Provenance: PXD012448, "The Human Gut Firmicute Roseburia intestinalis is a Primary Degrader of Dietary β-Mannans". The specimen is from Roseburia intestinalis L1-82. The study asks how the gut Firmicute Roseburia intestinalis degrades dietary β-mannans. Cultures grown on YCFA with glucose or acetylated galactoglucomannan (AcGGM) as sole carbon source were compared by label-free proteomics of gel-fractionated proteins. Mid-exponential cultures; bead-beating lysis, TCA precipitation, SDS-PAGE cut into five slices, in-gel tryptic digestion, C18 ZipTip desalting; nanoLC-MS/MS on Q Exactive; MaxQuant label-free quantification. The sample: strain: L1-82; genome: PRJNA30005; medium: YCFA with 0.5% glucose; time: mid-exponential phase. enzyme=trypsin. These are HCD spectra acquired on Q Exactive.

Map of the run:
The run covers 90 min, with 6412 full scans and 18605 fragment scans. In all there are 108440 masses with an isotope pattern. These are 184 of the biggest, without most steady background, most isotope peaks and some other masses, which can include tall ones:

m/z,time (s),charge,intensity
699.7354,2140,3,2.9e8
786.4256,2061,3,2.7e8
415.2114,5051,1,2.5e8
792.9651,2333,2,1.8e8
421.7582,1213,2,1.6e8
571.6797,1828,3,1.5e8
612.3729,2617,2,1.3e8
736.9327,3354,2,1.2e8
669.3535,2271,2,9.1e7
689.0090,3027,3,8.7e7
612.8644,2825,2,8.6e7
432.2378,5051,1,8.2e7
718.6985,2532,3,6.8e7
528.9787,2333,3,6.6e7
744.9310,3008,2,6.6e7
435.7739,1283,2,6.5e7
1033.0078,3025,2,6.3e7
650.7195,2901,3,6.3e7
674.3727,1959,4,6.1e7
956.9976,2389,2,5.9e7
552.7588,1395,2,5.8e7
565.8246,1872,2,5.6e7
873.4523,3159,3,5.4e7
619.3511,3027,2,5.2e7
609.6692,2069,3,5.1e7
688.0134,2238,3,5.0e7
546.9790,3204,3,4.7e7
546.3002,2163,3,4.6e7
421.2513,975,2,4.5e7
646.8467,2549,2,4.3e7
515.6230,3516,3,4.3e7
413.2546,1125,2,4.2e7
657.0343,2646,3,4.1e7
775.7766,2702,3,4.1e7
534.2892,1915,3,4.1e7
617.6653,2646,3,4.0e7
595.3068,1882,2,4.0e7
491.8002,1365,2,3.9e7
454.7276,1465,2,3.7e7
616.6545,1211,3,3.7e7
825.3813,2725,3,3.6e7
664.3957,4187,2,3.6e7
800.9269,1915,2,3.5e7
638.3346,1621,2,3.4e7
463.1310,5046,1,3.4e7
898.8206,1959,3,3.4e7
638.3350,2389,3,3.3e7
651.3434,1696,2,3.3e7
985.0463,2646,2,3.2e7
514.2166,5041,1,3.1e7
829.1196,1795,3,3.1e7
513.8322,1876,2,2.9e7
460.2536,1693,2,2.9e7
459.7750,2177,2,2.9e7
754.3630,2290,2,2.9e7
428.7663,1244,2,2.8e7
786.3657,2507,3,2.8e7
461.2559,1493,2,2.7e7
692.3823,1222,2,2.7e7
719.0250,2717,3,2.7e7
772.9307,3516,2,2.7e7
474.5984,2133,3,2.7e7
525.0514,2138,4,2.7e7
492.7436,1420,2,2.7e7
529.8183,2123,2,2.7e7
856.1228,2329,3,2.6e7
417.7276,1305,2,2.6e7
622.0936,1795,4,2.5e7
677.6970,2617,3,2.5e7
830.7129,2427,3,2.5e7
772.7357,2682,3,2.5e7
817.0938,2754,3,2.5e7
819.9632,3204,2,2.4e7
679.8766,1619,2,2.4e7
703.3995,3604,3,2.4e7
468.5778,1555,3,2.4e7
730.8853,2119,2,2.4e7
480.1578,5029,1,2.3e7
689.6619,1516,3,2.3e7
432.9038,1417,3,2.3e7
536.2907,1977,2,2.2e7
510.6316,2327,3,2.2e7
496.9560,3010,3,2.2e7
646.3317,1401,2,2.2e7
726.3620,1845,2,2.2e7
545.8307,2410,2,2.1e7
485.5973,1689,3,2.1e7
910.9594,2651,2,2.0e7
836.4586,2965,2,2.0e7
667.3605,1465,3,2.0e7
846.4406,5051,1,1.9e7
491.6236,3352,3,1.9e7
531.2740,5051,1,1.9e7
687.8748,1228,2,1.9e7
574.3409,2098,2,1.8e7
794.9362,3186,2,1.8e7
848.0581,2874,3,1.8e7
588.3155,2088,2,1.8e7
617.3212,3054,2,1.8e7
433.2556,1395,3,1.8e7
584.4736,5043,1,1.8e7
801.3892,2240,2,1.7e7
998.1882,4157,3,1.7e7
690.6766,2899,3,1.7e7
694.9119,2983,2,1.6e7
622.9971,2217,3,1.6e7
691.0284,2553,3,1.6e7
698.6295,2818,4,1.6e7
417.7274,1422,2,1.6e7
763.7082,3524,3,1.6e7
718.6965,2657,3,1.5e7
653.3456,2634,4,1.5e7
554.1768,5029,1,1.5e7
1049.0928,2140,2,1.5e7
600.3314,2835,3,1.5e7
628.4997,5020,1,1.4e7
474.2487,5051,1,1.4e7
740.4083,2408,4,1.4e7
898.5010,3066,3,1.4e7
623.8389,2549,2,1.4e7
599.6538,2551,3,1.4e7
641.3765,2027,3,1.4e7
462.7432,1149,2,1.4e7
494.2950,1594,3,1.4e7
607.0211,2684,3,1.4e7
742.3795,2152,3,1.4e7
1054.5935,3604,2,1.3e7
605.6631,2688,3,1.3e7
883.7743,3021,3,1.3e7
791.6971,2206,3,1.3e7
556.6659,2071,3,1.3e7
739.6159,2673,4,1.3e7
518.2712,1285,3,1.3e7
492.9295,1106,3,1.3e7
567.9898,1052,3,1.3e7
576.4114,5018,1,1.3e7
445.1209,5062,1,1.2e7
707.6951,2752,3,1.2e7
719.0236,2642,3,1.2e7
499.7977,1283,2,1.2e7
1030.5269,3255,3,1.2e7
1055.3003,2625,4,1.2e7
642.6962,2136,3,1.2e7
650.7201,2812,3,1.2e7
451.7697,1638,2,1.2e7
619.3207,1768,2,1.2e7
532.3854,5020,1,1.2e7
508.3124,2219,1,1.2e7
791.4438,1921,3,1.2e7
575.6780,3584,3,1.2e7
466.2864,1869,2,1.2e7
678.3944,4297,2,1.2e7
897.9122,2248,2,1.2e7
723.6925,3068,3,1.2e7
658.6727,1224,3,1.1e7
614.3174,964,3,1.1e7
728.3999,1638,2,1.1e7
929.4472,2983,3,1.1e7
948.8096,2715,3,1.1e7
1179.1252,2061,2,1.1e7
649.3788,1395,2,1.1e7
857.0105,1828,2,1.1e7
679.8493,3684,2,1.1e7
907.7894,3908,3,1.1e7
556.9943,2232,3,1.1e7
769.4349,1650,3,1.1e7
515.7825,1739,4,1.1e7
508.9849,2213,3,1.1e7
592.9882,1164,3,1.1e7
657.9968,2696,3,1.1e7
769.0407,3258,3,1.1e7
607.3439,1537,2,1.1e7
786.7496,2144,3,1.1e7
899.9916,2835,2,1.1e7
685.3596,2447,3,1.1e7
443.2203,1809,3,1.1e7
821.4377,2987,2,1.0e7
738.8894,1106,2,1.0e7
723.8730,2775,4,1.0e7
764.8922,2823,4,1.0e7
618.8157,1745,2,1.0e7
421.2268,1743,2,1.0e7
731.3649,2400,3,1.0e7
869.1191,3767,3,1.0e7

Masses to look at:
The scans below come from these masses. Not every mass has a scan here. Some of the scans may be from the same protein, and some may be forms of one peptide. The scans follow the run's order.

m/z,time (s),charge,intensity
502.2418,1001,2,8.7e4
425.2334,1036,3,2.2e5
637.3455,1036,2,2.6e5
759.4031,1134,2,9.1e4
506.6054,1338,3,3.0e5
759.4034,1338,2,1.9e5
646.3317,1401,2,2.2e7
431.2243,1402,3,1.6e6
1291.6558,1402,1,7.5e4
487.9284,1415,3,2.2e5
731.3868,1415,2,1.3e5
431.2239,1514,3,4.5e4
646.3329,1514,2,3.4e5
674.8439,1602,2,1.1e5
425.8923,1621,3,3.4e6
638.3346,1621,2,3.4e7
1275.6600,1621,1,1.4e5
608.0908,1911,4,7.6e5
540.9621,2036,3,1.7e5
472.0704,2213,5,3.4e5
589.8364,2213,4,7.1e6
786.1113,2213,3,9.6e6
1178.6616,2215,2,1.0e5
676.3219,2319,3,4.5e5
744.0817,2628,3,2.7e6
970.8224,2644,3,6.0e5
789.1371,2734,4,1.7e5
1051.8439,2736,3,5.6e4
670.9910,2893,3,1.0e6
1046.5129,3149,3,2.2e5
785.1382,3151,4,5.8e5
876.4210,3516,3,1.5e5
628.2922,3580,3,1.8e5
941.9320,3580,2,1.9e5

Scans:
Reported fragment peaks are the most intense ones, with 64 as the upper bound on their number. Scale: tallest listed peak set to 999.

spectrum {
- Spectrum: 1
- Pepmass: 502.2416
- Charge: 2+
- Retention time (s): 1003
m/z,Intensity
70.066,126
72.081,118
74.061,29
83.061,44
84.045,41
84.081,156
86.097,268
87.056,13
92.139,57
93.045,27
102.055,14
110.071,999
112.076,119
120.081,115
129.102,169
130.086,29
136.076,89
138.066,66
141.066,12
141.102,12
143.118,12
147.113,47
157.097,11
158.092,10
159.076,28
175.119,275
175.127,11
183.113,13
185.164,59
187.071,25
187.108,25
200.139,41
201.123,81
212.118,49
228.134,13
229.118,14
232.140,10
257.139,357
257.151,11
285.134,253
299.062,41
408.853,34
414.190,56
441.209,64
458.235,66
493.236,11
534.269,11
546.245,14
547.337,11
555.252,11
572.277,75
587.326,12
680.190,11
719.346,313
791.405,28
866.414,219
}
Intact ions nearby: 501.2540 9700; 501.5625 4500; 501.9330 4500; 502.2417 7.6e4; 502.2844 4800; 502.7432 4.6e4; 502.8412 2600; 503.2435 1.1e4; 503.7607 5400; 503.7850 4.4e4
Ions assigned: imm P 70.07 | imm N 87.06 | imm H 110.07 | imm F 120.08 | y1-17 158.09 | int AD-28 159.08 | y1 175.12 | int AD 187.07 | a2 257.14 | b2 285.13 | b3-18 414.19 | y4-17 441.21 | y4 458.24 | prec-18(2+) 493.24 | b4 546.25 | y5-17 555.25 | y5 572.28 | y6 719.35 | y7 866.41
Candidates, best first:
- HFFNPADR, probability 99%
Protein: 3-hydroxybutyryl-CoA dehydrogenase (hbd, A0AAQ2UA55)

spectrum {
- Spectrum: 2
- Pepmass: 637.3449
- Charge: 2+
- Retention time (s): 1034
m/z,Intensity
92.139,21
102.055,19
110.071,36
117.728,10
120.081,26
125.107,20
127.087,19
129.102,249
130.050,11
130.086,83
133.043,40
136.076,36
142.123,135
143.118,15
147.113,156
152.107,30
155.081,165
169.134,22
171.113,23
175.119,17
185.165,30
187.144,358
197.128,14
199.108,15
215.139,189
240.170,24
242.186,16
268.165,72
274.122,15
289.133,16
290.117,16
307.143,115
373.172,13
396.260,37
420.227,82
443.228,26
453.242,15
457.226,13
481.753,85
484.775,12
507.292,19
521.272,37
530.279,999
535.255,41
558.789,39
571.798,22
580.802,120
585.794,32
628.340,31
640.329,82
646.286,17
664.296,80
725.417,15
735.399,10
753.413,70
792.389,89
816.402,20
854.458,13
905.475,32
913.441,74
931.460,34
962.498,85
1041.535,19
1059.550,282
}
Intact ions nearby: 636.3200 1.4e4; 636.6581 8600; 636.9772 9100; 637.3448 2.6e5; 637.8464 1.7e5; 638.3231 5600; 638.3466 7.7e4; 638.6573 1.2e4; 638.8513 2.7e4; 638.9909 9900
Ions assigned: imm E 102.06 | int PG-28 127.09 | y1-18 129.10 | y1-17 130.09 | imm C(cam) 133.04 | int GL-28 143.12 | y1 147.11 | int PG 155.08 | int GL 171.11 | a2 187.14 | b2-18 197.13 | int TP 199.11 | b2 215.14 | int LK 242.19 | int PGL 268.17 | int LC[Carbamidomethyl] 274.12 | y2-18 289.13 | y2-17 290.12 | y2 307.14 | int KED 373.17 | int PGLK 396.26 | y3 420.23 | y7(2+) 453.24 | y8(2+) 481.75 | y9-18(2+) 521.27 | y9(2+) 530.28 | y4 535.26 | y10-18(2+) 571.80 | y10(2+) 580.80 | prec-18(2+) 628.34 | int PGLKED 640.33 | y5-18 646.29 | y5 664.30 | y6 792.39 | b8 854.46 | y7 905.48 | y8 962.50 | y9-18 1041.54 | y9 1059.55
Candidates, best first:
- ITPGLKEDLC[Carbamidomethyl]K, probability 99%
Protein: 3-hydroxybutyryl-CoA dehydrogenase (hbd, A0AAQ2UA55)

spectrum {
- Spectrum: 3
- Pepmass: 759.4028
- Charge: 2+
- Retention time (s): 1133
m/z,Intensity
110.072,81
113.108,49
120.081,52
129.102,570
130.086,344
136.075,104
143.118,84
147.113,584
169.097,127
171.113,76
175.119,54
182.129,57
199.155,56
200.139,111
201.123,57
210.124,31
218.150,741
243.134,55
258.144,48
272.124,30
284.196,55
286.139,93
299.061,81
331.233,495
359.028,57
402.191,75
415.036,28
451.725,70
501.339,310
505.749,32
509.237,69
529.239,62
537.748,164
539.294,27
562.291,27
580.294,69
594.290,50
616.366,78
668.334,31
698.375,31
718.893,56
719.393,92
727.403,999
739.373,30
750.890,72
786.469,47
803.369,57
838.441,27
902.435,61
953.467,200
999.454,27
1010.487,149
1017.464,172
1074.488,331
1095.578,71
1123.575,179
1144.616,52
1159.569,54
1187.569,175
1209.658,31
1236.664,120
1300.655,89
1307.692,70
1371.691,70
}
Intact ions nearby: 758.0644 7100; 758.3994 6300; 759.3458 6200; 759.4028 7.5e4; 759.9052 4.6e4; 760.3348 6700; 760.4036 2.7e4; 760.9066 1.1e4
Ions assigned: y1-18 129.10 | y1-17 130.09 | int AV-28 143.12 | y1 147.11 | b2-17 169.10 | int AV 171.11 | y2-18 200.14 | y2-17 201.12 | y2 218.15 | int VDG 272.12 | int GIL 284.20 | int AVD 286.14 | y3 331.23 | b7(2+) 402.19 | b8(2+) 451.73 | y5 501.34 | b9(2+) 509.24 | b10-17(2+) 529.24 | b10(2+) 537.75 | b11(2+) 594.29 | y6 616.37 | prec-17(2+) 750.89 | y8 786.47 | b7 803.37 | b8 902.44 | b9-18 999.45 | b9 1017.46 | b10 1074.49 | y11 1144.62 | a11 1159.57 | b11 1187.57 | b12 1300.66 | b13 1371.69
Candidates, best first:
- GKM[Carbamidomethyl]TQEAVDGILAK, probability 60%
- GK[Carbamidomethyl]MTQEAVDGILAK, probability 10%
Protein: 3-hydroxybutyryl-CoA dehydrogenase (hbd, A0AAQ2UA55), if the peptide is right

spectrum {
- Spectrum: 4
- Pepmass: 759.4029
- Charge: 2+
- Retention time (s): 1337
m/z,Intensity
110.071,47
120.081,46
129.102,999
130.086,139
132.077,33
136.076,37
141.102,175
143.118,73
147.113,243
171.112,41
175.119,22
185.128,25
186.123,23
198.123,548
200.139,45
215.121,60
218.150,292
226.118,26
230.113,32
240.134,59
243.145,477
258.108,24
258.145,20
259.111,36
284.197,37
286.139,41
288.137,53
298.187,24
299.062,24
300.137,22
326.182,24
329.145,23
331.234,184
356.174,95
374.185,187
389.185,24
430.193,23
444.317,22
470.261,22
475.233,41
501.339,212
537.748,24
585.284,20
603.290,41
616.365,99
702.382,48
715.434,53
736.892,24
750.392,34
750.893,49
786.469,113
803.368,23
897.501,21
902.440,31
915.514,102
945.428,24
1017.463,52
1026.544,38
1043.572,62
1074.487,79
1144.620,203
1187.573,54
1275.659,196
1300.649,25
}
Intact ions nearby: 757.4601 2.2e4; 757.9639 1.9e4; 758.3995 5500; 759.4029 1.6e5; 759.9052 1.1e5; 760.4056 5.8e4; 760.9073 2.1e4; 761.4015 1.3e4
Ions assigned: y1-18 129.10 | y1-17 130.09 | int AV-28 143.12 | y1 147.11 | int AV 171.11 | int LA 185.13 | y2-18 200.14 | y2 218.15 | b2-17 226.12 | int TQ 230.11 | b2 243.15 | int QE 258.11 | int GIL 284.20 | int AVD 286.14 | int QEA 329.15 | y3 331.23 | b3-18 356.17 | b3 374.19 | int TQEA 430.19 | y4 444.32 | b4 475.23 | y5 501.34 | b10(2+) 537.75 | b5-18 585.28 | b5 603.29 | y6 616.37 | y13(2+) 702.38 | y7 715.43 | prec-18(2+) 750.39 | prec-17(2+) 750.89 | y8 786.47 | b7 803.37 | y9-18 897.50 | b8 902.44 | y9 915.51 | b9 1017.46 | y10-17 1026.54 | y10 1043.57 | b10 1074.49 | y11 1144.62 | b11 1187.57 | y12 1275.66 | b12 1300.65
Candidates, best first:
- [Carbamidomethyl]-GKMTQEAVDGILAK, probability 85%
Protein: 3-hydroxybutyryl-CoA dehydrogenase (hbd, A0AAQ2UA55)

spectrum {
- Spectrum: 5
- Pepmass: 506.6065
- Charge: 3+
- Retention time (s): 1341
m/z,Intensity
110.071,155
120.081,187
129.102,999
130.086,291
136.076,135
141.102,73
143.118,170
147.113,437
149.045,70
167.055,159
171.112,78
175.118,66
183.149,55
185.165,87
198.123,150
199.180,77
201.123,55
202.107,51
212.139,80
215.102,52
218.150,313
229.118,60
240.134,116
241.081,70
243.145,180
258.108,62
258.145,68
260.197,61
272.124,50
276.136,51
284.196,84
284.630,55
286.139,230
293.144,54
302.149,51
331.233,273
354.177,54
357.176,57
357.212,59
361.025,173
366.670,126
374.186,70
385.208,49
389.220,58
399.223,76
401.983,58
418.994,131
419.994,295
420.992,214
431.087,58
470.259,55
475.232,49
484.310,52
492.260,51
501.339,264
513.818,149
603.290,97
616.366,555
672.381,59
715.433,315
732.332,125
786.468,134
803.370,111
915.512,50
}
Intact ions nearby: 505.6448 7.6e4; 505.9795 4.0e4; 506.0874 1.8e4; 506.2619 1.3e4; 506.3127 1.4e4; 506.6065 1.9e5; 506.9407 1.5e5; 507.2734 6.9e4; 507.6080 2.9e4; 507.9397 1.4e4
Same neutral mass as scan 4, in a different charge state and at about the same time. Recurring here: that scan's y1, y2, y3, y5, y6, y7, y8 and y9.
Ions assigned: y1-18 129.10 | y1-17 130.09 | int AV-28 143.12 | y1 147.11 | int AV 171.11 | y2-17 201.12 | int VD 215.10 | y2 218.15 | b2 243.15 | int QE 258.11 | int VDG 272.12 | int GIL 284.20 | int AVD 286.14 | b5-18(2+) 293.14 | b5(2+) 302.15 | y3 331.23 | b6(2+) 366.67 | b3 374.19 | int VDGI 385.21 | int DGIL 399.22 | b4 475.23 | y5-17 484.31 | y5 501.34 | b5 603.29 | y6 616.37 | y7 715.43 | b6 732.33 | y8 786.47 | b7 803.37 | y9 915.51
Candidates, best first:
- [Carbamidomethyl]-GKMTQEAVDGILAK, probability 50%
- GK[Carbamidomethyl]MTQEAVDGILAK, probability 25%
Protein: 3-hydroxybutyryl-CoA dehydrogenase (hbd, A0AAQ2UA55), if the peptide is right

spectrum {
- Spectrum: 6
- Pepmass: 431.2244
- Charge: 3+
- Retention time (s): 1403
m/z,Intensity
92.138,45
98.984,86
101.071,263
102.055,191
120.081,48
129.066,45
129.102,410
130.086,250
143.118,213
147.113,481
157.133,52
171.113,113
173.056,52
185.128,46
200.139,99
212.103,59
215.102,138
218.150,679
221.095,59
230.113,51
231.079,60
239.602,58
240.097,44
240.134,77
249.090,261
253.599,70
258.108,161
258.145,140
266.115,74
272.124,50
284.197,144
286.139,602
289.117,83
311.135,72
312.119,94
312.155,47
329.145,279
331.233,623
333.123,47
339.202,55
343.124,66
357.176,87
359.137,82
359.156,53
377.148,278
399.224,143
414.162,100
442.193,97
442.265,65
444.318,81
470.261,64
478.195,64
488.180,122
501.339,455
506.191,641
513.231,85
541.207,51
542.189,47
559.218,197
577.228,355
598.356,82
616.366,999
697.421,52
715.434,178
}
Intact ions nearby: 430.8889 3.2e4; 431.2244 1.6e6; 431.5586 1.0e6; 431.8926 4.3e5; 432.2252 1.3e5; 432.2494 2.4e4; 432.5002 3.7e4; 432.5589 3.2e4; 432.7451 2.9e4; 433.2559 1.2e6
Against scan 4, this peptide measures about 226.14 Da lighter. Recurring here: that scan's y1, y2, y3, y4, y5, y6 and y7. Moved by the same mass: scan 4's b4 to 249.09 (b2 here), b5 to 377.15 (b3 here), b7 to 577.23 (b5 here).
Ions assigned: imm Q 101.07 | imm E 102.06 | y1-18 129.10 | y1-17 130.09 | int AV-28 143.12 | y1 147.11 | int LA-28 157.13 | int AV 171.11 | int DG 173.06 | int LA 185.13 | y2-18 200.14 | int TQ-18 212.10 | int VD 215.10 | y2 218.15 | a2 221.10 | int TQ 230.11 | b2-18 231.08 | int QE-18 240.10 | b2 249.09 | int QE 258.11 | int VDG 272.12 | int GIL 284.20 | int AVD 286.14 | int QEA-18 311.14 | int QEA 329.15 | y3 331.23 | b3-18 359.14 | int TQE 359.16 | b3 377.15 | int DGIL 399.22 | b4-64 442.19 | y4 444.32 | a4 478.20 | b4-18 488.18 | y5 501.34 | b4 506.19 | b5-64 513.23 | b5-18 559.22 | b5 577.23 | y6-18 598.36 | y6 616.37 | y7-18 697.42 | y7 715.43
Candidates, best first:
- M[Oxidation]TQEAVDGILAK, probability 99%
Protein: 3-hydroxybutyryl-CoA dehydrogenase (hbd, A0AAQ2UA55)

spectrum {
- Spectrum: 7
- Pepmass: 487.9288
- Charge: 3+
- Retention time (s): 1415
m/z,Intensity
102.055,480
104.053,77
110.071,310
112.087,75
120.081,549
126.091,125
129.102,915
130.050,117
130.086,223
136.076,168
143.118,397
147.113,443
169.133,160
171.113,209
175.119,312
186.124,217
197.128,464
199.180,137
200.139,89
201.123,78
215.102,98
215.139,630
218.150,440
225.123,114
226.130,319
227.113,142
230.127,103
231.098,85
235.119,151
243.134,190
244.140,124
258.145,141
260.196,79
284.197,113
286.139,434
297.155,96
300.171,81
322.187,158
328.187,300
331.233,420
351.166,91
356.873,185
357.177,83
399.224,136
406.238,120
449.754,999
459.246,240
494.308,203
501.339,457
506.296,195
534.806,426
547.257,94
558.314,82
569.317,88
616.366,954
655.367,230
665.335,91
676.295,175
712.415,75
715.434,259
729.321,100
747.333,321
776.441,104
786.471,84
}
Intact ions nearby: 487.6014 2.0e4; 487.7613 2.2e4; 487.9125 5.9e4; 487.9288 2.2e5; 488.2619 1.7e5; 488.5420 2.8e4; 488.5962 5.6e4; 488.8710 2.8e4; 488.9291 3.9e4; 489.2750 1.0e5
Against scan 4, this peptide measures about 56.03 Da lighter. Recurring here: scan 4's y1, y2, y3, y5, y6, y7 and y8. Moved by the same mass: scan 4's b5 to 547.26, b7 to 747.33.
Ions assigned: imm E 102.06 | imm M 104.05 | y1-18 129.10 | y1-17 130.09 | y1 147.11 | b2 186.12 | y2-18 200.14 | y2-17 201.12 | y2 218.15 | int GIL 284.20 | int AVD 286.14 | y6-17(2+) 300.17 | y3 331.23 | int DGIL 399.22 | y5 501.34 | b5 547.26 | y6 616.37 | b6 676.30 | y7 715.43 | b7-18 729.32 | b7 747.33 | y8 786.47
Candidates, best first:
- GKMTQ[Deamidated]EAVDGILAK, probability 95%
Protein: 3-hydroxybutyryl-CoA dehydrogenase (hbd, A0AAQ2UA55)

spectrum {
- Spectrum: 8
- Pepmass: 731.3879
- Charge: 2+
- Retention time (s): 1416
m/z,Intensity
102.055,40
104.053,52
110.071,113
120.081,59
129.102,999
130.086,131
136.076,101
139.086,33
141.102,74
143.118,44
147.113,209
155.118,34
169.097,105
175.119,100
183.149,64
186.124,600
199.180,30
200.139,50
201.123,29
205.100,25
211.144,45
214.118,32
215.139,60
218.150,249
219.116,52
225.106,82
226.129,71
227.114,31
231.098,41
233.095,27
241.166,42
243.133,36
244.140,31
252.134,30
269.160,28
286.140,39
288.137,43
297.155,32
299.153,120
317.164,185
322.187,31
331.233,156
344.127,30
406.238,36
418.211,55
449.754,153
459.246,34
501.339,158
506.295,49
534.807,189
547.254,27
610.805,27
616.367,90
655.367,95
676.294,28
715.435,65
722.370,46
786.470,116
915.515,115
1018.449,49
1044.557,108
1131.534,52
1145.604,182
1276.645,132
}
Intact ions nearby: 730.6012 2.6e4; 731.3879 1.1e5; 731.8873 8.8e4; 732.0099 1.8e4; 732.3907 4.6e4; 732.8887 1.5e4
Same neutral mass as scan 7, at another charge and at about the same time. Recurring here: scan 7's b6, y1, y2, y3, y5, y6, y7 and y8.
Ions assigned: imm E 102.06 | imm M 104.05 | y1-18 129.10 | y1-17 130.09 | y1 147.11 | b2-17 169.10 | b2 186.12 | y2-18 200.14 | y2-17 201.12 | int MT-28 205.10 | y2 218.15 | int TQ[Deamidated] 231.10 | int MT 233.10 | int AVD 286.14 | b3-18 299.15 | b3 317.16 | y3 331.23 | b4 418.21 | y5 501.34 | b5 547.25 | y6 616.37 | b6 676.29 | y7 715.44 | y8 786.47 | y9 915.52 | b10 1018.45 | y10 1044.56 | b11 1131.53 | y11 1145.60 | y12 1276.65
Candidates, best first:
- GKMTQ[Deamidated]EAVDGILAK, probability 99%
Protein: 3-hydroxybutyryl-CoA dehydrogenase (hbd, A0AAQ2UA55)

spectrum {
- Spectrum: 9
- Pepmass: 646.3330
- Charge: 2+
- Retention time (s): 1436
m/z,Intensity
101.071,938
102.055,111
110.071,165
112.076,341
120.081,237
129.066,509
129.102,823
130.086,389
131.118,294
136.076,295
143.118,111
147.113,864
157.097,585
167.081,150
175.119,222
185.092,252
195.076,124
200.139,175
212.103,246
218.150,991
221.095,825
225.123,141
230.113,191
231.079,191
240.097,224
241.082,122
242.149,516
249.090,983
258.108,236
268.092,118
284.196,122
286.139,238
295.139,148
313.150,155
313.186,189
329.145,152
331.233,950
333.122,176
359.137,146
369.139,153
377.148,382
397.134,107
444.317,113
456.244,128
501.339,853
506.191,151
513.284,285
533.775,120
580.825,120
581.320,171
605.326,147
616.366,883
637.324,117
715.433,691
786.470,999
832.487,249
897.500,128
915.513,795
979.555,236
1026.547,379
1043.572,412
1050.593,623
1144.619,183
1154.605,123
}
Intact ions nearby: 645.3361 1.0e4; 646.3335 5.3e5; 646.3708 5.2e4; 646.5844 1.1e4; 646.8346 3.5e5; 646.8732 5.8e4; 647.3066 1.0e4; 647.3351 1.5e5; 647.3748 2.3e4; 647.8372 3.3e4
Same neutral mass as scan 6, in a different charge state. Recurring here: scan 6's b4, y1, y2, y3, y4, y5, y6 and y7.
Ions assigned: imm Q 101.07 | imm E 102.06 | y1-18 129.10 | y1-17 130.09 | y1 147.11 | b2-64 185.09 | y2-18 200.14 | int TQ-18 212.10 | y2 218.15 | a2 221.10 | int TQ 230.11 | b2-18 231.08 | int QE-18 240.10 | b2 249.09 | int QE 258.11 | int GIL 284.20 | int AVD 286.14 | b3-64 313.15 | int QEA 329.15 | y3 331.23 | b3-18 359.14 | b3 377.15 | y4 444.32 | y5 501.34 | b4 506.19 | y10-18(2+) 513.28 | y6 616.37 | prec-18(2+) 637.32 | y7 715.43 | y8 786.47 | y9-18 897.50 | y9 915.51 | y10-17 1026.55 | y10 1043.57 | y11 1144.62
Candidates, best first:
- M[Oxidation]TQEAVDGILAK, probability 99%
Protein: 3-hydroxybutyryl-CoA dehydrogenase (hbd, A0AAQ2UA55)

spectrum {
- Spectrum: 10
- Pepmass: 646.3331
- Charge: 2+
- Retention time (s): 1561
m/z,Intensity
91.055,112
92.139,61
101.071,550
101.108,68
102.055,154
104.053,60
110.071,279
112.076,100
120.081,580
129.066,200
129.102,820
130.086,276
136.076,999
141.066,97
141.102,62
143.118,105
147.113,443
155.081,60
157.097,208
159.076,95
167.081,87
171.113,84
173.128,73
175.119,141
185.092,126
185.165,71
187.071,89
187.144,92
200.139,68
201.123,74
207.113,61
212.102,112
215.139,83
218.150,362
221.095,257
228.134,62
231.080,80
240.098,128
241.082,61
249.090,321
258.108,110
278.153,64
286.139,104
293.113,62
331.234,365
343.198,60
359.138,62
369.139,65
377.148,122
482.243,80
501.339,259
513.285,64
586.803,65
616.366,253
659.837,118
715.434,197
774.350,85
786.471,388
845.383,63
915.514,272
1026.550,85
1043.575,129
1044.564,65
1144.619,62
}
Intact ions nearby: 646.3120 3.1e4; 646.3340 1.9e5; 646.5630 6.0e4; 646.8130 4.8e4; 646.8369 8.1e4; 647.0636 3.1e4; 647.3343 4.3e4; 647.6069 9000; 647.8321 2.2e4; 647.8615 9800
Same precursor as scan 9, but 2 min later. Recurring here: scan 9's y3, y5, y6, y7, y8, y9, y10 and y11.
Ions assigned: imm Q 101.07 | imm K 101.11 | imm E 102.06 | imm M 104.05 | y1-18 129.10 | y1-17 130.09 | y1 147.11 | b2-64 185.09 | y2-18 200.14 | y2-17 201.12 | y2 218.15 | a2 221.10 | b2-18 231.08 | b2 249.09 | int AVD 286.14 | y3 331.23 | b3-18 359.14 | b3 377.15 | y5 501.34 | y10-18(2+) 513.29 | y6 616.37 | y7 715.43 | y8 786.47 | y9 915.51 | y10-17 1026.55 | y10 1043.58 | y11 1144.62
Candidates, best first:
- M[Oxidation]TQEAVDGILAK, probability 99%
Protein: 3-hydroxybutyryl-CoA dehydrogenase (hbd, A0AAQ2UA55)

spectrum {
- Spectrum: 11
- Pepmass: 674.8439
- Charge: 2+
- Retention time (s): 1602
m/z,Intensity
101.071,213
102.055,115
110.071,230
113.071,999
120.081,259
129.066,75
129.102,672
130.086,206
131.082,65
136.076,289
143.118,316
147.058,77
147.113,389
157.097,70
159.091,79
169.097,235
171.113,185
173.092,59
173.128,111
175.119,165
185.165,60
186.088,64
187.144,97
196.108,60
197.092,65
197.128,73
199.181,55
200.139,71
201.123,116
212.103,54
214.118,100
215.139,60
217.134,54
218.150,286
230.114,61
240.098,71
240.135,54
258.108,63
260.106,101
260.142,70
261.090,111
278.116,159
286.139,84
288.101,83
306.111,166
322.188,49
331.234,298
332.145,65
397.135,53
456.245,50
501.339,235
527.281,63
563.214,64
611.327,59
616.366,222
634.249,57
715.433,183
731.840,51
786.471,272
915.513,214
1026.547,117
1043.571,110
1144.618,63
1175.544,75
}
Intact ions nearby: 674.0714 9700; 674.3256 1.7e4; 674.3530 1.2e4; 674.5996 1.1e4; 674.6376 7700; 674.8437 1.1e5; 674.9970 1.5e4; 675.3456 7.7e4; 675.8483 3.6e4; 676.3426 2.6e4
Compared with scan 10, this peptide measures about 57.02 Da heavier. The peaks in common include that scan's y3, y5, y6, y7, y8, y9, y10 and y11. Shifted by that mass: scan 10's b2 to 306.11.
Ions assigned: imm Q 101.07 | imm E 102.06 | y1-18 129.10 | y1-17 130.09 | y1 147.11 | y2-18 200.14 | y2-17 201.12 | y2 218.15 | a2 278.12 | int AVD 286.14 | b2-18 288.10 | b2 306.11 | y3 331.23 | y5 501.34 | b4 563.21 | y6 616.37 | b5 634.25 | y7 715.43 | y8 786.47 | y9 915.51 | y10-17 1026.55 | y10 1043.57 | y11 1144.62
Candidates, best first:
- [Carbamidomethyl]-M[Oxidation]TQEAVDGILAK, probability 90%
Protein: 3-hydroxybutyryl-CoA dehydrogenase (hbd, A0AAQ2UA55)

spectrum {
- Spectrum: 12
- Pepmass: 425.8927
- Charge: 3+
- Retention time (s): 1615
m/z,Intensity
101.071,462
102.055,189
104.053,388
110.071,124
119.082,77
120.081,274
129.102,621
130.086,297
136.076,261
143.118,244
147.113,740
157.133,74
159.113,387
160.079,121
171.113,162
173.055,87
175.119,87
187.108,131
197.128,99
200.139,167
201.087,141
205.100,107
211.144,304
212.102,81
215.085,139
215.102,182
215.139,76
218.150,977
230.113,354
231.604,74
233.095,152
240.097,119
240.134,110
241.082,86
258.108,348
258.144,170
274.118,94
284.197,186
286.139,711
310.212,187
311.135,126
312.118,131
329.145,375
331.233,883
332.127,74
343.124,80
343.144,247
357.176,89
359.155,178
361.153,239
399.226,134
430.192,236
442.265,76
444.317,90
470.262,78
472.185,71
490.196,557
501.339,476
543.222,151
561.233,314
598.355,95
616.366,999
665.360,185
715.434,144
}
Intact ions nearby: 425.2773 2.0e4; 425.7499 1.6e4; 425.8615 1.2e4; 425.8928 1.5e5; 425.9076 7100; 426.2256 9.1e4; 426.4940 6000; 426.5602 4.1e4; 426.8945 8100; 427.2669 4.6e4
Against scan 6, this peptide measures about 16.00 Da lighter. The peaks in common include that scan's y1, y2, y3, y4, y5, y6 and y7. Shifted by that mass: scan 6's b2 to 233.10, b3 to 361.15, b4 to 490.20, b5 to 561.23.
Ions assigned: imm Q 101.07 | imm E 102.06 | imm M 104.05 | y1-18 129.10 | y1-17 130.09 | int AV-28 143.12 | y1 147.11 | int AV 171.11 | int DG 173.06 | int VD-28 187.11 | y2-18 200.14 | int EA 201.09 | a2 205.10 | int TQ-18 212.10 | b2-18 215.09 | int VD 215.10 | y2 218.15 | int TQ 230.11 | b2 233.10 | int QE-18 240.10 | int QE 258.11 | int GIL 284.20 | int AVD 286.14 | int QEA-18 311.14 | int QEA 329.15 | y3 331.23 | b3-18 343.14 | int TQE 359.16 | b3 361.15 | int DGIL 399.23 | int TQEA 430.19 | y4 444.32 | b4-18 472.19 | b4 490.20 | y5 501.34 | b5-18 543.22 | b5 561.23 | y6-18 598.36 | y6 616.37 | y7 715.43
Candidates, best first:
- MTQEAVDGILAK, probability 99%
Protein: 3-hydroxybutyryl-CoA dehydrogenase (hbd, A0AAQ2UA55)

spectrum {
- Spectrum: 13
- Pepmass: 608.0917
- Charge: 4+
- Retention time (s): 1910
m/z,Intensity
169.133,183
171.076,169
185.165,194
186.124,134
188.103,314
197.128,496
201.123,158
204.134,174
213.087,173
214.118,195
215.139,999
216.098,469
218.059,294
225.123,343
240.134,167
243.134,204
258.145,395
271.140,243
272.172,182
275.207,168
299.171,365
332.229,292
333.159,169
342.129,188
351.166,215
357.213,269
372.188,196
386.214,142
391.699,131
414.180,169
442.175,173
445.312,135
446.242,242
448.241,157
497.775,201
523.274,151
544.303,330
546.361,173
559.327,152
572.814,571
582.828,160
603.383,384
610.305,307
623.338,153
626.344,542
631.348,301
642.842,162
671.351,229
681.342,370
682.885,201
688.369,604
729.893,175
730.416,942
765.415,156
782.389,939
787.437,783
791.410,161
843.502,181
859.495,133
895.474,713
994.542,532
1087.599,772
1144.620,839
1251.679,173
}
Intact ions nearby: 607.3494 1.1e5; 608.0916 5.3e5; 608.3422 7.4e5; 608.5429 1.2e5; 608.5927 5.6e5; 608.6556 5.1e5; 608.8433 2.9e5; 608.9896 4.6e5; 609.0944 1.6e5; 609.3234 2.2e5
Ions assigned: int VSA-18 240.13 | int VSA 258.15 | int GVN 271.14 | y2 275.21 | b2 333.16 | int PDE 342.13 | int GVNT 372.19 | b3 446.24 | y10(2+) 544.30 | y5 546.36 | b4 559.33 | y12-18(2+) 642.84 | b5 688.37 | y14(2+) 729.89 | y15(2+) 765.42 | b6 787.44 | y10 1087.60
Candidates, best first:
- [Carbamidomethyl]-M[Oxidation]KLIEVIAGVNTPDETVSAIKK, probability 20%
- M[Oxidation]K[Carbamidomethyl]LIEVIAGVNTPDETVSAIKK, probability 20%
Protein: 3-hydroxybutyryl-CoA dehydrogenase (hbd, A0AAQ2UA55), if the peptide is right

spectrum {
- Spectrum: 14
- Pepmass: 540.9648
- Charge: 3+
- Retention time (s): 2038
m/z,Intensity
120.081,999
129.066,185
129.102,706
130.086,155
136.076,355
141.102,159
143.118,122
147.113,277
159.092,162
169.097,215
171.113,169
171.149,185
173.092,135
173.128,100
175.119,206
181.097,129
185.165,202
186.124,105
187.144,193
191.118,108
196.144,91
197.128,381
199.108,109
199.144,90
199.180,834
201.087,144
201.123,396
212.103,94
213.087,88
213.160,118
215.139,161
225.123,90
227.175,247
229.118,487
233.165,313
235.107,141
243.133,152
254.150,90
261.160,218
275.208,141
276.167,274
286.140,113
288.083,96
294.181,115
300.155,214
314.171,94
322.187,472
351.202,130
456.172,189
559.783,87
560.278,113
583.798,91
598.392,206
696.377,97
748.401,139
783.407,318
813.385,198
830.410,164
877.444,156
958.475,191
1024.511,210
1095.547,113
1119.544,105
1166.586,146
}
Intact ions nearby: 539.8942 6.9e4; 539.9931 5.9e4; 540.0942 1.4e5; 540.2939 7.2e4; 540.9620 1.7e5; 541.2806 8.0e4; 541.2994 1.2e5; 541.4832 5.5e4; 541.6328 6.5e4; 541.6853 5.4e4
Ions assigned: imm F 120.08 | y1-18 129.10 | y1-17 130.09 | y1 147.11 | a2 199.18 | b2 227.18 | y2 275.21 | int VEA 300.16 | y10(2+) 583.80 | y6 748.40 | y7 877.44 | y8 1024.51 | y9 1095.55 | y10 1166.59
Candidates, best first:
- LIVEAAFENMEVKK, probability 99%
Protein: 3-hydroxybutyryl-CoA dehydrogenase (hbd, A0AAQ2UA55)

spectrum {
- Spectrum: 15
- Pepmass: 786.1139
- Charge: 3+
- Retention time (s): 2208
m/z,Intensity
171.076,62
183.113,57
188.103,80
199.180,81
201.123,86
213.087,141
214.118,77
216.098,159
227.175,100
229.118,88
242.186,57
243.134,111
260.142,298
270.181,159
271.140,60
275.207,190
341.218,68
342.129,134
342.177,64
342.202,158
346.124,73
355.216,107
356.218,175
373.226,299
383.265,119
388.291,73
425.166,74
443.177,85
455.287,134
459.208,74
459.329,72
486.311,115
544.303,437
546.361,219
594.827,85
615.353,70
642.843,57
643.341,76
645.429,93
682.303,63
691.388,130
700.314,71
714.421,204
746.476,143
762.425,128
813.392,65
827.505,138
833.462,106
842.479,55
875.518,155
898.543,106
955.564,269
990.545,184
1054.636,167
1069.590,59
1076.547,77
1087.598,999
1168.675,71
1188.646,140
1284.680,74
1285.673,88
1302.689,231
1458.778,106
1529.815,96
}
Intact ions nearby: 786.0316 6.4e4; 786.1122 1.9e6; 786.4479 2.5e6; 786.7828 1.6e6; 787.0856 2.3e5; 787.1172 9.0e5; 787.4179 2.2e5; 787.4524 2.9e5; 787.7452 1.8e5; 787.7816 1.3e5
Ions assigned: int NT-28 188.10 | int LI-28 199.18 | int PD 213.09 | int VN 214.12 | int NT 216.10 | int LI 227.18 | int EV 229.12 | int KL 242.19 | int IE 243.13 | b2 260.14 | int GVN 271.14 | y2 275.21 | int VIAG 341.22 | int PDE 342.13 | int AGVN 342.18 | int IEV 342.20 | int DET 346.12 | b3-18 355.22 | int LIE 356.22 | b3 373.23 | y3 388.29 | int TPDE 443.18 | int LIEV 455.29 | y4 459.33 | b4 486.31 | y10(2+) 544.30 | y5 546.36 | y11(2+) 594.83 | b5 615.35 | y12-18(2+) 642.84 | y12-17(2+) 643.34 | y6 645.43 | b6 714.42 | y7 746.48 | b7 827.51 | y8 875.52 | b8 898.54 | b9 955.56 | y9 990.55 | b10 1054.64 | y10-18 1069.59 | y10 1087.60 | b11 1168.68 | y11 1188.65 | y12-18 1284.68 | y12-17 1285.67 | y12 1302.69 | y14 1458.78 | y15 1529.82
Candidates, best first:
- MKLIEVIAGVNTPDETVSAIKK, probability 99%
Protein: 3-hydroxybutyryl-CoA dehydrogenase (hbd, A0AAQ2UA55)
Likely also present: ISEEIGKTPVQVNEAAGFVVNR/3 at m/z 786.41, with b2 201.12 | b4 459.21 | y6 691.39 | y7 762.43 | y8 833.46 | y10 1076.55

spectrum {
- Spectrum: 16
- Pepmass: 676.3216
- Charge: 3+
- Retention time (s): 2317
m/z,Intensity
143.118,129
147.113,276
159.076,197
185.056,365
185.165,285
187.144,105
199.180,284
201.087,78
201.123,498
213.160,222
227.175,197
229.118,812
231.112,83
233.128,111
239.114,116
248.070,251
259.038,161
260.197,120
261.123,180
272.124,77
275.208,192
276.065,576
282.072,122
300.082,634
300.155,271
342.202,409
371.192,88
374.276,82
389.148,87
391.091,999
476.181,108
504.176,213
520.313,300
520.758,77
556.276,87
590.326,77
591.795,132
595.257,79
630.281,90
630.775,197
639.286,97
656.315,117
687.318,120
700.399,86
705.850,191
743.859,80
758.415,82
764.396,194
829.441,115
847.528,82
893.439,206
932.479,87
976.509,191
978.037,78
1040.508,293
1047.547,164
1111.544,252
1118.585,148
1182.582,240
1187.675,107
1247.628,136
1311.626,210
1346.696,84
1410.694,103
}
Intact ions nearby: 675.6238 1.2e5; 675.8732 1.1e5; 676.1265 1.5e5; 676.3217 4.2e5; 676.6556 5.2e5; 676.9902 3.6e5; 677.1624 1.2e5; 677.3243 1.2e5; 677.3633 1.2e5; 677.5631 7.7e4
Ions assigned: y1 147.11 | a2 248.07 | int EAA 272.12 | y2 275.21 | b2 276.07 | int VEA 300.16 | int DLI 342.20 | int VEAA 371.19 | y3 374.28 | int C[Carbamidomethyl]DL 389.15 | b3 391.09 | a4 476.18 | b4 504.18 | y8(2+) 520.76 | y9(2+) 556.28 | y10(2+) 591.80 | y11(2+) 656.32 | y6-64 700.40 | y12(2+) 705.85 | y6 764.40 | y7-64 829.44 | y7 893.44 | y8-64 976.51 | y8 1040.51 | y9-64 1047.55 | y9 1111.54 | y10-64 1118.59 | y10 1182.58 | y11-64 1247.63 | y11 1311.63 | y12-64 1346.70 | y12 1410.69
Candidates, best first:
- DC[Carbamidomethyl]DLIVEAAFENM[Oxidation]EVKK, probability 99%
Protein: 3-hydroxybutyryl-CoA dehydrogenase (hbd, A0AAQ2UA55)

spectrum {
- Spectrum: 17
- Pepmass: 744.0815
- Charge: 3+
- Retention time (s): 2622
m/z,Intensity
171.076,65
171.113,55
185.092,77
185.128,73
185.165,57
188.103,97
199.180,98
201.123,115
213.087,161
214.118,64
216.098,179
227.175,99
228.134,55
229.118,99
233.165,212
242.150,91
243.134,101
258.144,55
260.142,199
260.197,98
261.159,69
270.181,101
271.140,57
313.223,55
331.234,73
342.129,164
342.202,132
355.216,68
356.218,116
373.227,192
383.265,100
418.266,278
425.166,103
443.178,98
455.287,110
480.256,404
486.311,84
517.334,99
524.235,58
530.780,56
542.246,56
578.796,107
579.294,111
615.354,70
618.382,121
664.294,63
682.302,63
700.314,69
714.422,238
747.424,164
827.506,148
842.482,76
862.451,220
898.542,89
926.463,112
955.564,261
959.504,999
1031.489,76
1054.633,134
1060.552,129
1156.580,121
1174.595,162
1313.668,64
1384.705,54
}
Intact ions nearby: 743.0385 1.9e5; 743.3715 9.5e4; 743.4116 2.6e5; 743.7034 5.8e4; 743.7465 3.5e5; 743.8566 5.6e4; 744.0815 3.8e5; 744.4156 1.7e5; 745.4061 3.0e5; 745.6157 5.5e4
Ions assigned: int PD-28 185.09 | int IA 185.13 | int NT-28 188.10 | int LI-28 199.18 | y4-17(2+) 201.12 | int PD 213.09 | int VN 214.12 | int NT 216.10 | int LI 227.18 | int AGV 228.13 | int EV 229.12 | int IAG 242.15 | int IE 243.13 | int VSA 258.14 | b2 260.14 | y2 260.20 | int GVN 271.14 | y3-18 313.22 | y3 331.23 | int PDE 342.13 | int IEV 342.20 | b3-18 355.22 | int LIE 356.22 | b3 373.23 | y4 418.27 | int TPDE 443.18 | int LIEV 455.29 | y9(2+) 480.26 | b4 486.31 | y5 517.33 | y10(2+) 530.78 | int PDETV 542.25 | y11-18(2+) 578.80 | y11-18(2+)+i 579.29 | b5 615.35 | y6 618.38 | b6 714.42 | y7 747.42 | b7 827.51 | y8 862.45 | b8 898.54 | b9 955.56 | y9 959.50 | b10 1054.63 | y10 1060.55 | y11-18 1156.58 | y11 1174.60 | y13-17 1313.67 | y14-17 1384.71
Candidates, best first:
- MKLIEVIAGVNTPDETVSAIK picked at isotope +2, probability 99%
Protein: 3-hydroxybutyryl-CoA dehydrogenase (hbd, A0AAQ2UA55)

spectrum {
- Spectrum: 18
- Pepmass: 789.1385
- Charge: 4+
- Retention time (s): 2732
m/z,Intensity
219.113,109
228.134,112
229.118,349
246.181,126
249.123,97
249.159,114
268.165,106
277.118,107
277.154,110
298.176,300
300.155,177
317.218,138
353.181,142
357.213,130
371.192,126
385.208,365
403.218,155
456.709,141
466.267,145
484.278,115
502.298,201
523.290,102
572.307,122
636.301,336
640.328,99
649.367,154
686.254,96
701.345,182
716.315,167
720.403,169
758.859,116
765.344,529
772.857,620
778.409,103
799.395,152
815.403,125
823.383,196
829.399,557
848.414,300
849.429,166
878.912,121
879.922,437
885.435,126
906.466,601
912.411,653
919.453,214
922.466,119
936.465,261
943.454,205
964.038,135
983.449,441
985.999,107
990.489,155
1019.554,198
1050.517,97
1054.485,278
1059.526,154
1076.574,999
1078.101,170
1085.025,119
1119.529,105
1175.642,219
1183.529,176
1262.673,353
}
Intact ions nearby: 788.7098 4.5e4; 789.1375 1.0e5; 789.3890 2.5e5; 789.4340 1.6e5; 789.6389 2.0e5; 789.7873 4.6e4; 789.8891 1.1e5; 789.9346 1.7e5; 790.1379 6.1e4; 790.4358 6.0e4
Ions assigned: y2 246.18 | int PGL 268.17 | int VEA 300.16 | y3-18 357.21 | int VEAA 371.19 | y7(2+) 456.71 | b9(2+) 484.28 | y5-64 572.31 | y5 636.30 | int PGLKED 640.33 | y6-64 701.35 | y6 765.34 | b14(2+) 823.38 | y7-64 848.41 | b15(2+) 879.92 | y7 912.41 | y8-64 919.45 | b16(2+) 936.47 | y8 983.45 | b17(2+) 986.00 | y9-64 990.49 | b18(2+) 1050.52 | y9 1054.49 | y10-64 1119.53 | y10 1183.53
Candidates, best first:
- ITPGLKEDLC[Carbamidomethyl]KDC[Carbamidomethyl]DLIVEAAFENM[Oxidation]EVK, probability 90%
Protein: 3-hydroxybutyryl-CoA dehydrogenase (hbd, A0AAQ2UA55)
Likely also present: TTISVGLGEAFGQLGK/2 at m/z 789.43, with y3 317.22 | b4 403.22 | y5 502.30 | y6 649.37 | y7 720.40 | y9 906.47 | y10 1019.55 | y11 1076.57 | y12 1175.64 | y13 1262.67

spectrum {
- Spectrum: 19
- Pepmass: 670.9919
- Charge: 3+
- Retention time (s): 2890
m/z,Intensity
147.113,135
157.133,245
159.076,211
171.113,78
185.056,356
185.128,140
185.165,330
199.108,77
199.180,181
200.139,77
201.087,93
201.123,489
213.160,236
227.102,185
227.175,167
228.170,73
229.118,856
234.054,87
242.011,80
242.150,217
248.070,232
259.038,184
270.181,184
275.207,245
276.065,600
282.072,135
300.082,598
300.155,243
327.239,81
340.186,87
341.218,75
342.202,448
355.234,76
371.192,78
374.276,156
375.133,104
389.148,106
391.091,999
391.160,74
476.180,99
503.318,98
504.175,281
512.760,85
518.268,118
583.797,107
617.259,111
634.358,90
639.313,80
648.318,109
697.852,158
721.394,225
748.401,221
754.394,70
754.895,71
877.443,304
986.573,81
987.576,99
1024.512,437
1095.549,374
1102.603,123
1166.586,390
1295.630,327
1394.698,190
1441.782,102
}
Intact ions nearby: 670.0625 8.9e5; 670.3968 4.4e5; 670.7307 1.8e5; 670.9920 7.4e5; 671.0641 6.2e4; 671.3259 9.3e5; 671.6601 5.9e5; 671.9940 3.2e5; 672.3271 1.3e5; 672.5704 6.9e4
Compared with scan 16, this peptide measures about 15.99 Da lighter. Recurring here: that scan's b2, b3, b4, y1, y2 and y3. Shifted by that mass, divided by the ion's charge: that scan's y6 to 748.40, y7 to 877.44, y8 to 1024.51, y8(2+) to 512.76, y9 to 1095.55.
Ions assigned: y1 147.11 | int IV-28 185.17 | int LI-28 199.18 | int EA 201.09 | int DL-28 201.12 | int IV 213.16 | int LI 227.18 | int VK 228.17 | int DL 229.12 | a2 248.07 | y2 275.21 | b2 276.07 | int VEA 300.16 | int DLI 342.20 | int VEAA 371.19 | y3 374.28 | int ENM 375.13 | int C[Carbamidomethyl]DL 389.15 | b3 391.09 | int FEN 391.16 | a4 476.18 | y4 503.32 | b4 504.18 | y8(2+) 512.76 | y10(2+) 583.80 | b5 617.26 | y5 634.36 | y11-18(2+) 639.31 | y11(2+) 648.32 | y12(2+) 697.85 | y6 748.40 | y13(2+) 754.39 | y13(2+)+i 754.90 | y7 877.44 | y8 1024.51 | y9 1095.55 | y10 1166.59 | y11 1295.63 | y12 1394.70
Candidates, best first:
- DC[Carbamidomethyl]DLIVEAAFENMEVKK, probability 99%
Protein: 3-hydroxybutyryl-CoA dehydrogenase (hbd, A0AAQ2UA55)

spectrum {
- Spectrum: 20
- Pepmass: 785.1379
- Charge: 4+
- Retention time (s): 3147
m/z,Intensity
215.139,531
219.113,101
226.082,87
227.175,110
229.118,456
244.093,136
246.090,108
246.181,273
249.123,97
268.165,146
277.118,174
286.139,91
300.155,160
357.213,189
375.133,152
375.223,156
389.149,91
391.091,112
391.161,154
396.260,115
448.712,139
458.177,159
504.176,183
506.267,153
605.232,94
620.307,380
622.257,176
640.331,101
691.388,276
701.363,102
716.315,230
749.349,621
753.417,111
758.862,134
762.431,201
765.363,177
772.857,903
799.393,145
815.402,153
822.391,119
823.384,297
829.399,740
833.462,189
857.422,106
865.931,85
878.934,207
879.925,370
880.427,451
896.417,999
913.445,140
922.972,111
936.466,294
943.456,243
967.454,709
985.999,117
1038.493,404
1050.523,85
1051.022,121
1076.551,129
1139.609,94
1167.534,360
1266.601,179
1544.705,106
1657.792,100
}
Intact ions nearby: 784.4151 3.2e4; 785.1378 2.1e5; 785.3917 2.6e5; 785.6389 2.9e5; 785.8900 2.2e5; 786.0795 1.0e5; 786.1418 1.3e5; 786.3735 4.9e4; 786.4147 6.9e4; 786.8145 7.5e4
Compared with scan 18, the neutral mass is about 16.00 Da lighter. The peaks in common include scan 18's b14(2+), b15(2+), b16(2+), b17(2+), b18(2+) and y2. Moved by the same mass, divided by the ion's charge: scan 18's y5 to 620.31, y6 to 749.35, y7 to 896.42, y7(2+) to 448.71, y8 to 967.45.
Ions assigned: b2 215.14 | int AF 219.11 | int EN-18 226.08 | int LI 227.18 | int DL 229.12 | int EN 244.09 | int NM 246.09 | y2 246.18 | int FE-28 249.12 | int PGL 268.17 | int FE 277.12 | int VEA 300.16 | y3-18 357.21 | int ENM 375.13 | y3 375.22 | int DLC[Carbamidomethyl] 389.15 | int DC[Carbamidomethyl]D 391.09 | int FEN 391.16 | int PGLK 396.26 | y7(2+) 448.71 | int DC[Carbamidomethyl]DL 504.18 | y4 506.27 | y5 620.31 | int PGLKED 640.33 | y6 749.35 | b14(2+) 823.38 | b15(2+) 879.93 | b15(2+)+i 880.43 | y7 896.42 | b16(2+) 936.47 | y8 967.45 | b17(2+) 986.00 | y9 1038.49 | b18(2+) 1050.52 | b18(2+)+i 1051.02 | y10 1167.53 | y11 1266.60
Candidates, best first:
- ITPGLKEDLC[Carbamidomethyl]KDC[Carbamidomethyl]DLIVEAAFENMEVK, probability 99%
Protein: 3-hydroxybutyryl-CoA dehydrogenase (hbd, A0AAQ2UA55)

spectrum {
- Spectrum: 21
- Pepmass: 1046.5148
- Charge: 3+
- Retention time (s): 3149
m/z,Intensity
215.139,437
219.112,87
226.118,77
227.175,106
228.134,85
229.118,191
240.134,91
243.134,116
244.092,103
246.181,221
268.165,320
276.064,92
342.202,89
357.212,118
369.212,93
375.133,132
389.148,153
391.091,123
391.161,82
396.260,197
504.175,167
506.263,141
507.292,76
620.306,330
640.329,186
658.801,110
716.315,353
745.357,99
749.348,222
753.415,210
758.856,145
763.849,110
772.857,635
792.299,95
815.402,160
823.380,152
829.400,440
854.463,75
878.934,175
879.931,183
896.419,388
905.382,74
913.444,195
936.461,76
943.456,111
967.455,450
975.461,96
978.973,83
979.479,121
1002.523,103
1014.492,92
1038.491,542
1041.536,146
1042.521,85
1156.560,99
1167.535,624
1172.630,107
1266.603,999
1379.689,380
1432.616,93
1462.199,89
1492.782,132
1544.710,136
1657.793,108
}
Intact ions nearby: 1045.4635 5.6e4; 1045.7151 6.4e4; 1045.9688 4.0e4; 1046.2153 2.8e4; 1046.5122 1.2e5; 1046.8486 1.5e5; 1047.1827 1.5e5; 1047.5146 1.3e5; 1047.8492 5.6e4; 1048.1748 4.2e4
Same neutral mass as scan 20, at another charge and at about the same time. Recurring here: scan 20's y4, y5, y6, y7, y8, y9, y10 and y11.
Ions assigned: b2 215.14 | int AF 219.11 | int LI 227.18 | int DL 229.12 | int EN 244.09 | y2 246.18 | int PGL 268.17 | int DC[Carbamidomethyl] 276.06 | int DLI 342.20 | y3-18 357.21 | b4 369.21 | int ENM 375.13 | int DLC[Carbamidomethyl] 389.15 | int DC[Carbamidomethyl]D 391.09 | int FEN 391.16 | int PGLK 396.26 | int DC[Carbamidomethyl]DL 504.18 | y4 506.26 | y5 620.31 | int PGLKED 640.33 | y6 749.35 | b14(2+) 823.38 | b8 854.46 | b15(2+) 879.93 | y7 896.42 | b16(2+) 936.46 | y8 967.46 | y9 1038.49 | y10 1167.54 | y11 1266.60 | y12 1379.69 | y25(2+) 1462.20 | y13 1492.78
Candidates, best first:
- ITPGLKEDLC[Carbamidomethyl]KDC[Carbamidomethyl]DLIVEAAFENMEVK, probability 99%
Protein: 3-hydroxybutyryl-CoA dehydrogenase (hbd, A0AAQ2UA55)

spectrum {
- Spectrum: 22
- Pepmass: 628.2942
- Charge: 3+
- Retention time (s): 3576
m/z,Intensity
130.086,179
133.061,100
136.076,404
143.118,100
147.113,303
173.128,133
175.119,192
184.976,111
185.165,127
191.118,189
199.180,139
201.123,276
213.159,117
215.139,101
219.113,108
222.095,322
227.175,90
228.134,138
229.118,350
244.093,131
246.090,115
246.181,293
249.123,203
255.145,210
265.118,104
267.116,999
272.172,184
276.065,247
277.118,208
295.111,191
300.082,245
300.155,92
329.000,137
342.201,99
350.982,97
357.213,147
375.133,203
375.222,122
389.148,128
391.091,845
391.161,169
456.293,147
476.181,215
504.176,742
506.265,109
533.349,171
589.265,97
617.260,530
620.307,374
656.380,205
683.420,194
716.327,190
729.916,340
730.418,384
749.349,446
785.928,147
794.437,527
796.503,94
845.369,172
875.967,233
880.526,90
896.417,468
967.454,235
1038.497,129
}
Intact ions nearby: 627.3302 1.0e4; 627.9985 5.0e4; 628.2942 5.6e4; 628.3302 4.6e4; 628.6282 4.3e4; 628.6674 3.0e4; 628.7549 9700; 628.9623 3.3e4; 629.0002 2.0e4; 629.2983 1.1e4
Against scan 19, the neutral mass is about 128.09 Da lighter. The peaks in common include that scan's b2, b3, b4, b5 and y1. Moved by the same mass: that scan's y3 to 246.18 (y2 here), y4 to 375.22 (y3 here), y5 to 506.27 (y4 here), y6 to 620.31 (y5 here), y7 to 749.35 (y6 here).
Ions assigned: y1-17 130.09 | y1 147.11 | y2 246.18 | b2 276.07 | int VEA 300.16 | int DLI 342.20 | y3-18 357.21 | int ENM 375.13 | y3 375.22 | int C[Carbamidomethyl]DL 389.15 | b3 391.09 | int FEN 391.16 | a4 476.18 | b4 504.18 | y4 506.27 | a5 589.27 | b5 617.26 | y5 620.31 | b6 716.33 | y6 749.35 | b7 845.37 | y7 896.42 | y8 967.45 | y9 1038.50
Candidates, best first:
- DC[Carbamidomethyl]DLIVEAAFENMEVK, probability 99%
Protein: 3-hydroxybutyryl-CoA dehydrogenase (hbd, A0AAQ2UA55)

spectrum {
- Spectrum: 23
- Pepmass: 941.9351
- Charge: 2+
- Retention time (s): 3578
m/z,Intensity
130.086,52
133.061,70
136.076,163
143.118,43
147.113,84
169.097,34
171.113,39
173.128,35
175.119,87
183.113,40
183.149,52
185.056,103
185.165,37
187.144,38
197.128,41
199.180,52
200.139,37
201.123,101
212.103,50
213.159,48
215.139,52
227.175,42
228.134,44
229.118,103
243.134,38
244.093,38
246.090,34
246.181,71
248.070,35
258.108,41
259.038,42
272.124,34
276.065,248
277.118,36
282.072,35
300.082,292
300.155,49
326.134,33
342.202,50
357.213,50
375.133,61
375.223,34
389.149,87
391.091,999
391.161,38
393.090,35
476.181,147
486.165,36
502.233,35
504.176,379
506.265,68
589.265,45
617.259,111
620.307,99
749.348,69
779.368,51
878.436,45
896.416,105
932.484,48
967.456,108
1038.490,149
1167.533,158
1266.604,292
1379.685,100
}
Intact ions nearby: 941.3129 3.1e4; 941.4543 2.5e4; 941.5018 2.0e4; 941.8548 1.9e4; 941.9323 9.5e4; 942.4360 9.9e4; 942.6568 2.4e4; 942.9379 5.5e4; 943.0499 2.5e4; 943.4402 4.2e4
The same neutral mass as scan 22, in a different charge state and at about the same time. Shared peaks include that scan's y2, y3, y4, y5, y6, y7, y8 and y9.
Ions assigned: y1-17 130.09 | y1 147.11 | int IV-28 185.17 | int LI-28 199.18 | int DL-28 201.12 | int IV 213.16 | int LI 227.18 | int DL 229.12 | int EN 244.09 | int NM 246.09 | y2 246.18 | a2 248.07 | int EAA 272.12 | b2 276.07 | int FE 277.12 | int VEA 300.16 | int DLI 342.20 | y3-18 357.21 | int ENM 375.13 | y3 375.22 | int C[Carbamidomethyl]DL 389.15 | b3 391.09 | int FEN 391.16 | a4 476.18 | b4-18 486.17 | int C[Carbamidomethyl]DLI 502.23 | b4 504.18 | y4 506.27 | a5 589.27 | b5 617.26 | y5 620.31 | y6 749.35 | y7 896.42 | y8 967.46 | y9 1038.49 | y10 1167.53 | y11 1266.60 | y12 1379.69
Candidates, best first:
- DC[Carbamidomethyl]DLIVEAAFENMEVK, probability 99%
Protein: 3-hydroxybutyryl-CoA dehydrogenase (hbd, A0AAQ2UA55)

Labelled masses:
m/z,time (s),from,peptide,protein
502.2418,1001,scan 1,HFFNPADR,hbd
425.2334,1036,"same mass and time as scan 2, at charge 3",ITPGLKEDLC[Carbamidomethyl]K,hbd
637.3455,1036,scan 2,ITPGLKEDLC[Carbamidomethyl]K,hbd
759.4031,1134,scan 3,GKM[Carbamidomethyl]TQEAVDGILAK (uncertain),"hbd, if the peptide is right"
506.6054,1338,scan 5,[Carbamidomethyl]-GKMTQEAVDGILAK (uncertain),"hbd, if the peptide is right"
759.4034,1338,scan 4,[Carbamidomethyl]-GKMTQEAVDGILAK,hbd
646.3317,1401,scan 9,M[Oxidation]TQEAVDGILAK,hbd
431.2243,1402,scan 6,M[Oxidation]TQEAVDGILAK,hbd
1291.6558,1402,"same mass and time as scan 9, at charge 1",M[Oxidation]TQEAVDGILAK,hbd
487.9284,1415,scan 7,GKMTQ[Deamidated]EAVDGILAK,hbd
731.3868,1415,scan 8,GKMTQ[Deamidated]EAVDGILAK,hbd
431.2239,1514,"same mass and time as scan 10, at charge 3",M[Oxidation]TQEAVDGILAK,hbd
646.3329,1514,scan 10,M[Oxidation]TQEAVDGILAK,hbd
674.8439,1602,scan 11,[Carbamidomethyl]-M[Oxidation]TQEAVDGILAK,hbd
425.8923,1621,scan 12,MTQEAVDGILAK,hbd
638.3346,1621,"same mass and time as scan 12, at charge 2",MTQEAVDGILAK,hbd
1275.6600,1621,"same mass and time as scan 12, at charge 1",MTQEAVDGILAK,hbd
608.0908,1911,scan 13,[Carbamidomethyl]-M[Oxidation]KLIEVIAGVNTPDETVSAIKK (only a guess),"hbd, if the peptide is right"
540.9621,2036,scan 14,LIVEAAFENMEVKK,hbd
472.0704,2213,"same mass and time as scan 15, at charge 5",MKLIEVIAGVNTPDETVSAIKK,hbd
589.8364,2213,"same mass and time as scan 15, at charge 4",MKLIEVIAGVNTPDETVSAIKK,hbd
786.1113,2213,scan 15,MKLIEVIAGVNTPDETVSAIKK,hbd
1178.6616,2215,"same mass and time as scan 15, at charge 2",MKLIEVIAGVNTPDETVSAIKK,hbd
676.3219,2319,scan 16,DC[Carbamidomethyl]DLIVEAAFENM[Oxidation]EVKK,hbd
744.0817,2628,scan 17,MKLIEVIAGVNTPDETVSAIK picked at isotope +2,hbd
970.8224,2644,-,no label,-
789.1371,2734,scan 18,ITPGLKEDLC[Carbamidomethyl]KDC[Carbamidomethyl]DLIVEAAFENM[Oxidation]EVK,hbd
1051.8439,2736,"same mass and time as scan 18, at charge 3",ITPGLKEDLC[Carbamidomethyl]KDC[Carbamidomethyl]DLIVEAAFENM[Oxidation]EVK,hbd
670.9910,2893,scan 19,DC[Carbamidomethyl]DLIVEAAFENMEVKK,hbd
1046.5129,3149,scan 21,ITPGLKEDLC[Carbamidomethyl]KDC[Carbamidomethyl]DLIVEAAFENMEVK,hbd
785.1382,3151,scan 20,ITPGLKEDLC[Carbamidomethyl]KDC[Carbamidomethyl]DLIVEAAFENMEVK,hbd
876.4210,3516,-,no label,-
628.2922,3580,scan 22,DC[Carbamidomethyl]DLIVEAAFENMEVK,hbd
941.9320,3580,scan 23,DC[Carbamidomethyl]DLIVEAAFENMEVK,hbd

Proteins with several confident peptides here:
- Scans 1, 2, 4, 6, 7, 8, 9, 10, 11, 12, 14, 15, 16, 17, 18, 19, 20, 21, 22 and 23: 10 peptides of 3-hydroxybutyryl-CoA dehydrogenase (hbd, A0AAQ2UA55). These scans cover residues 55-96 and 136-165 of its 290 residues. Scans 3, 5 and 13 may belong here too.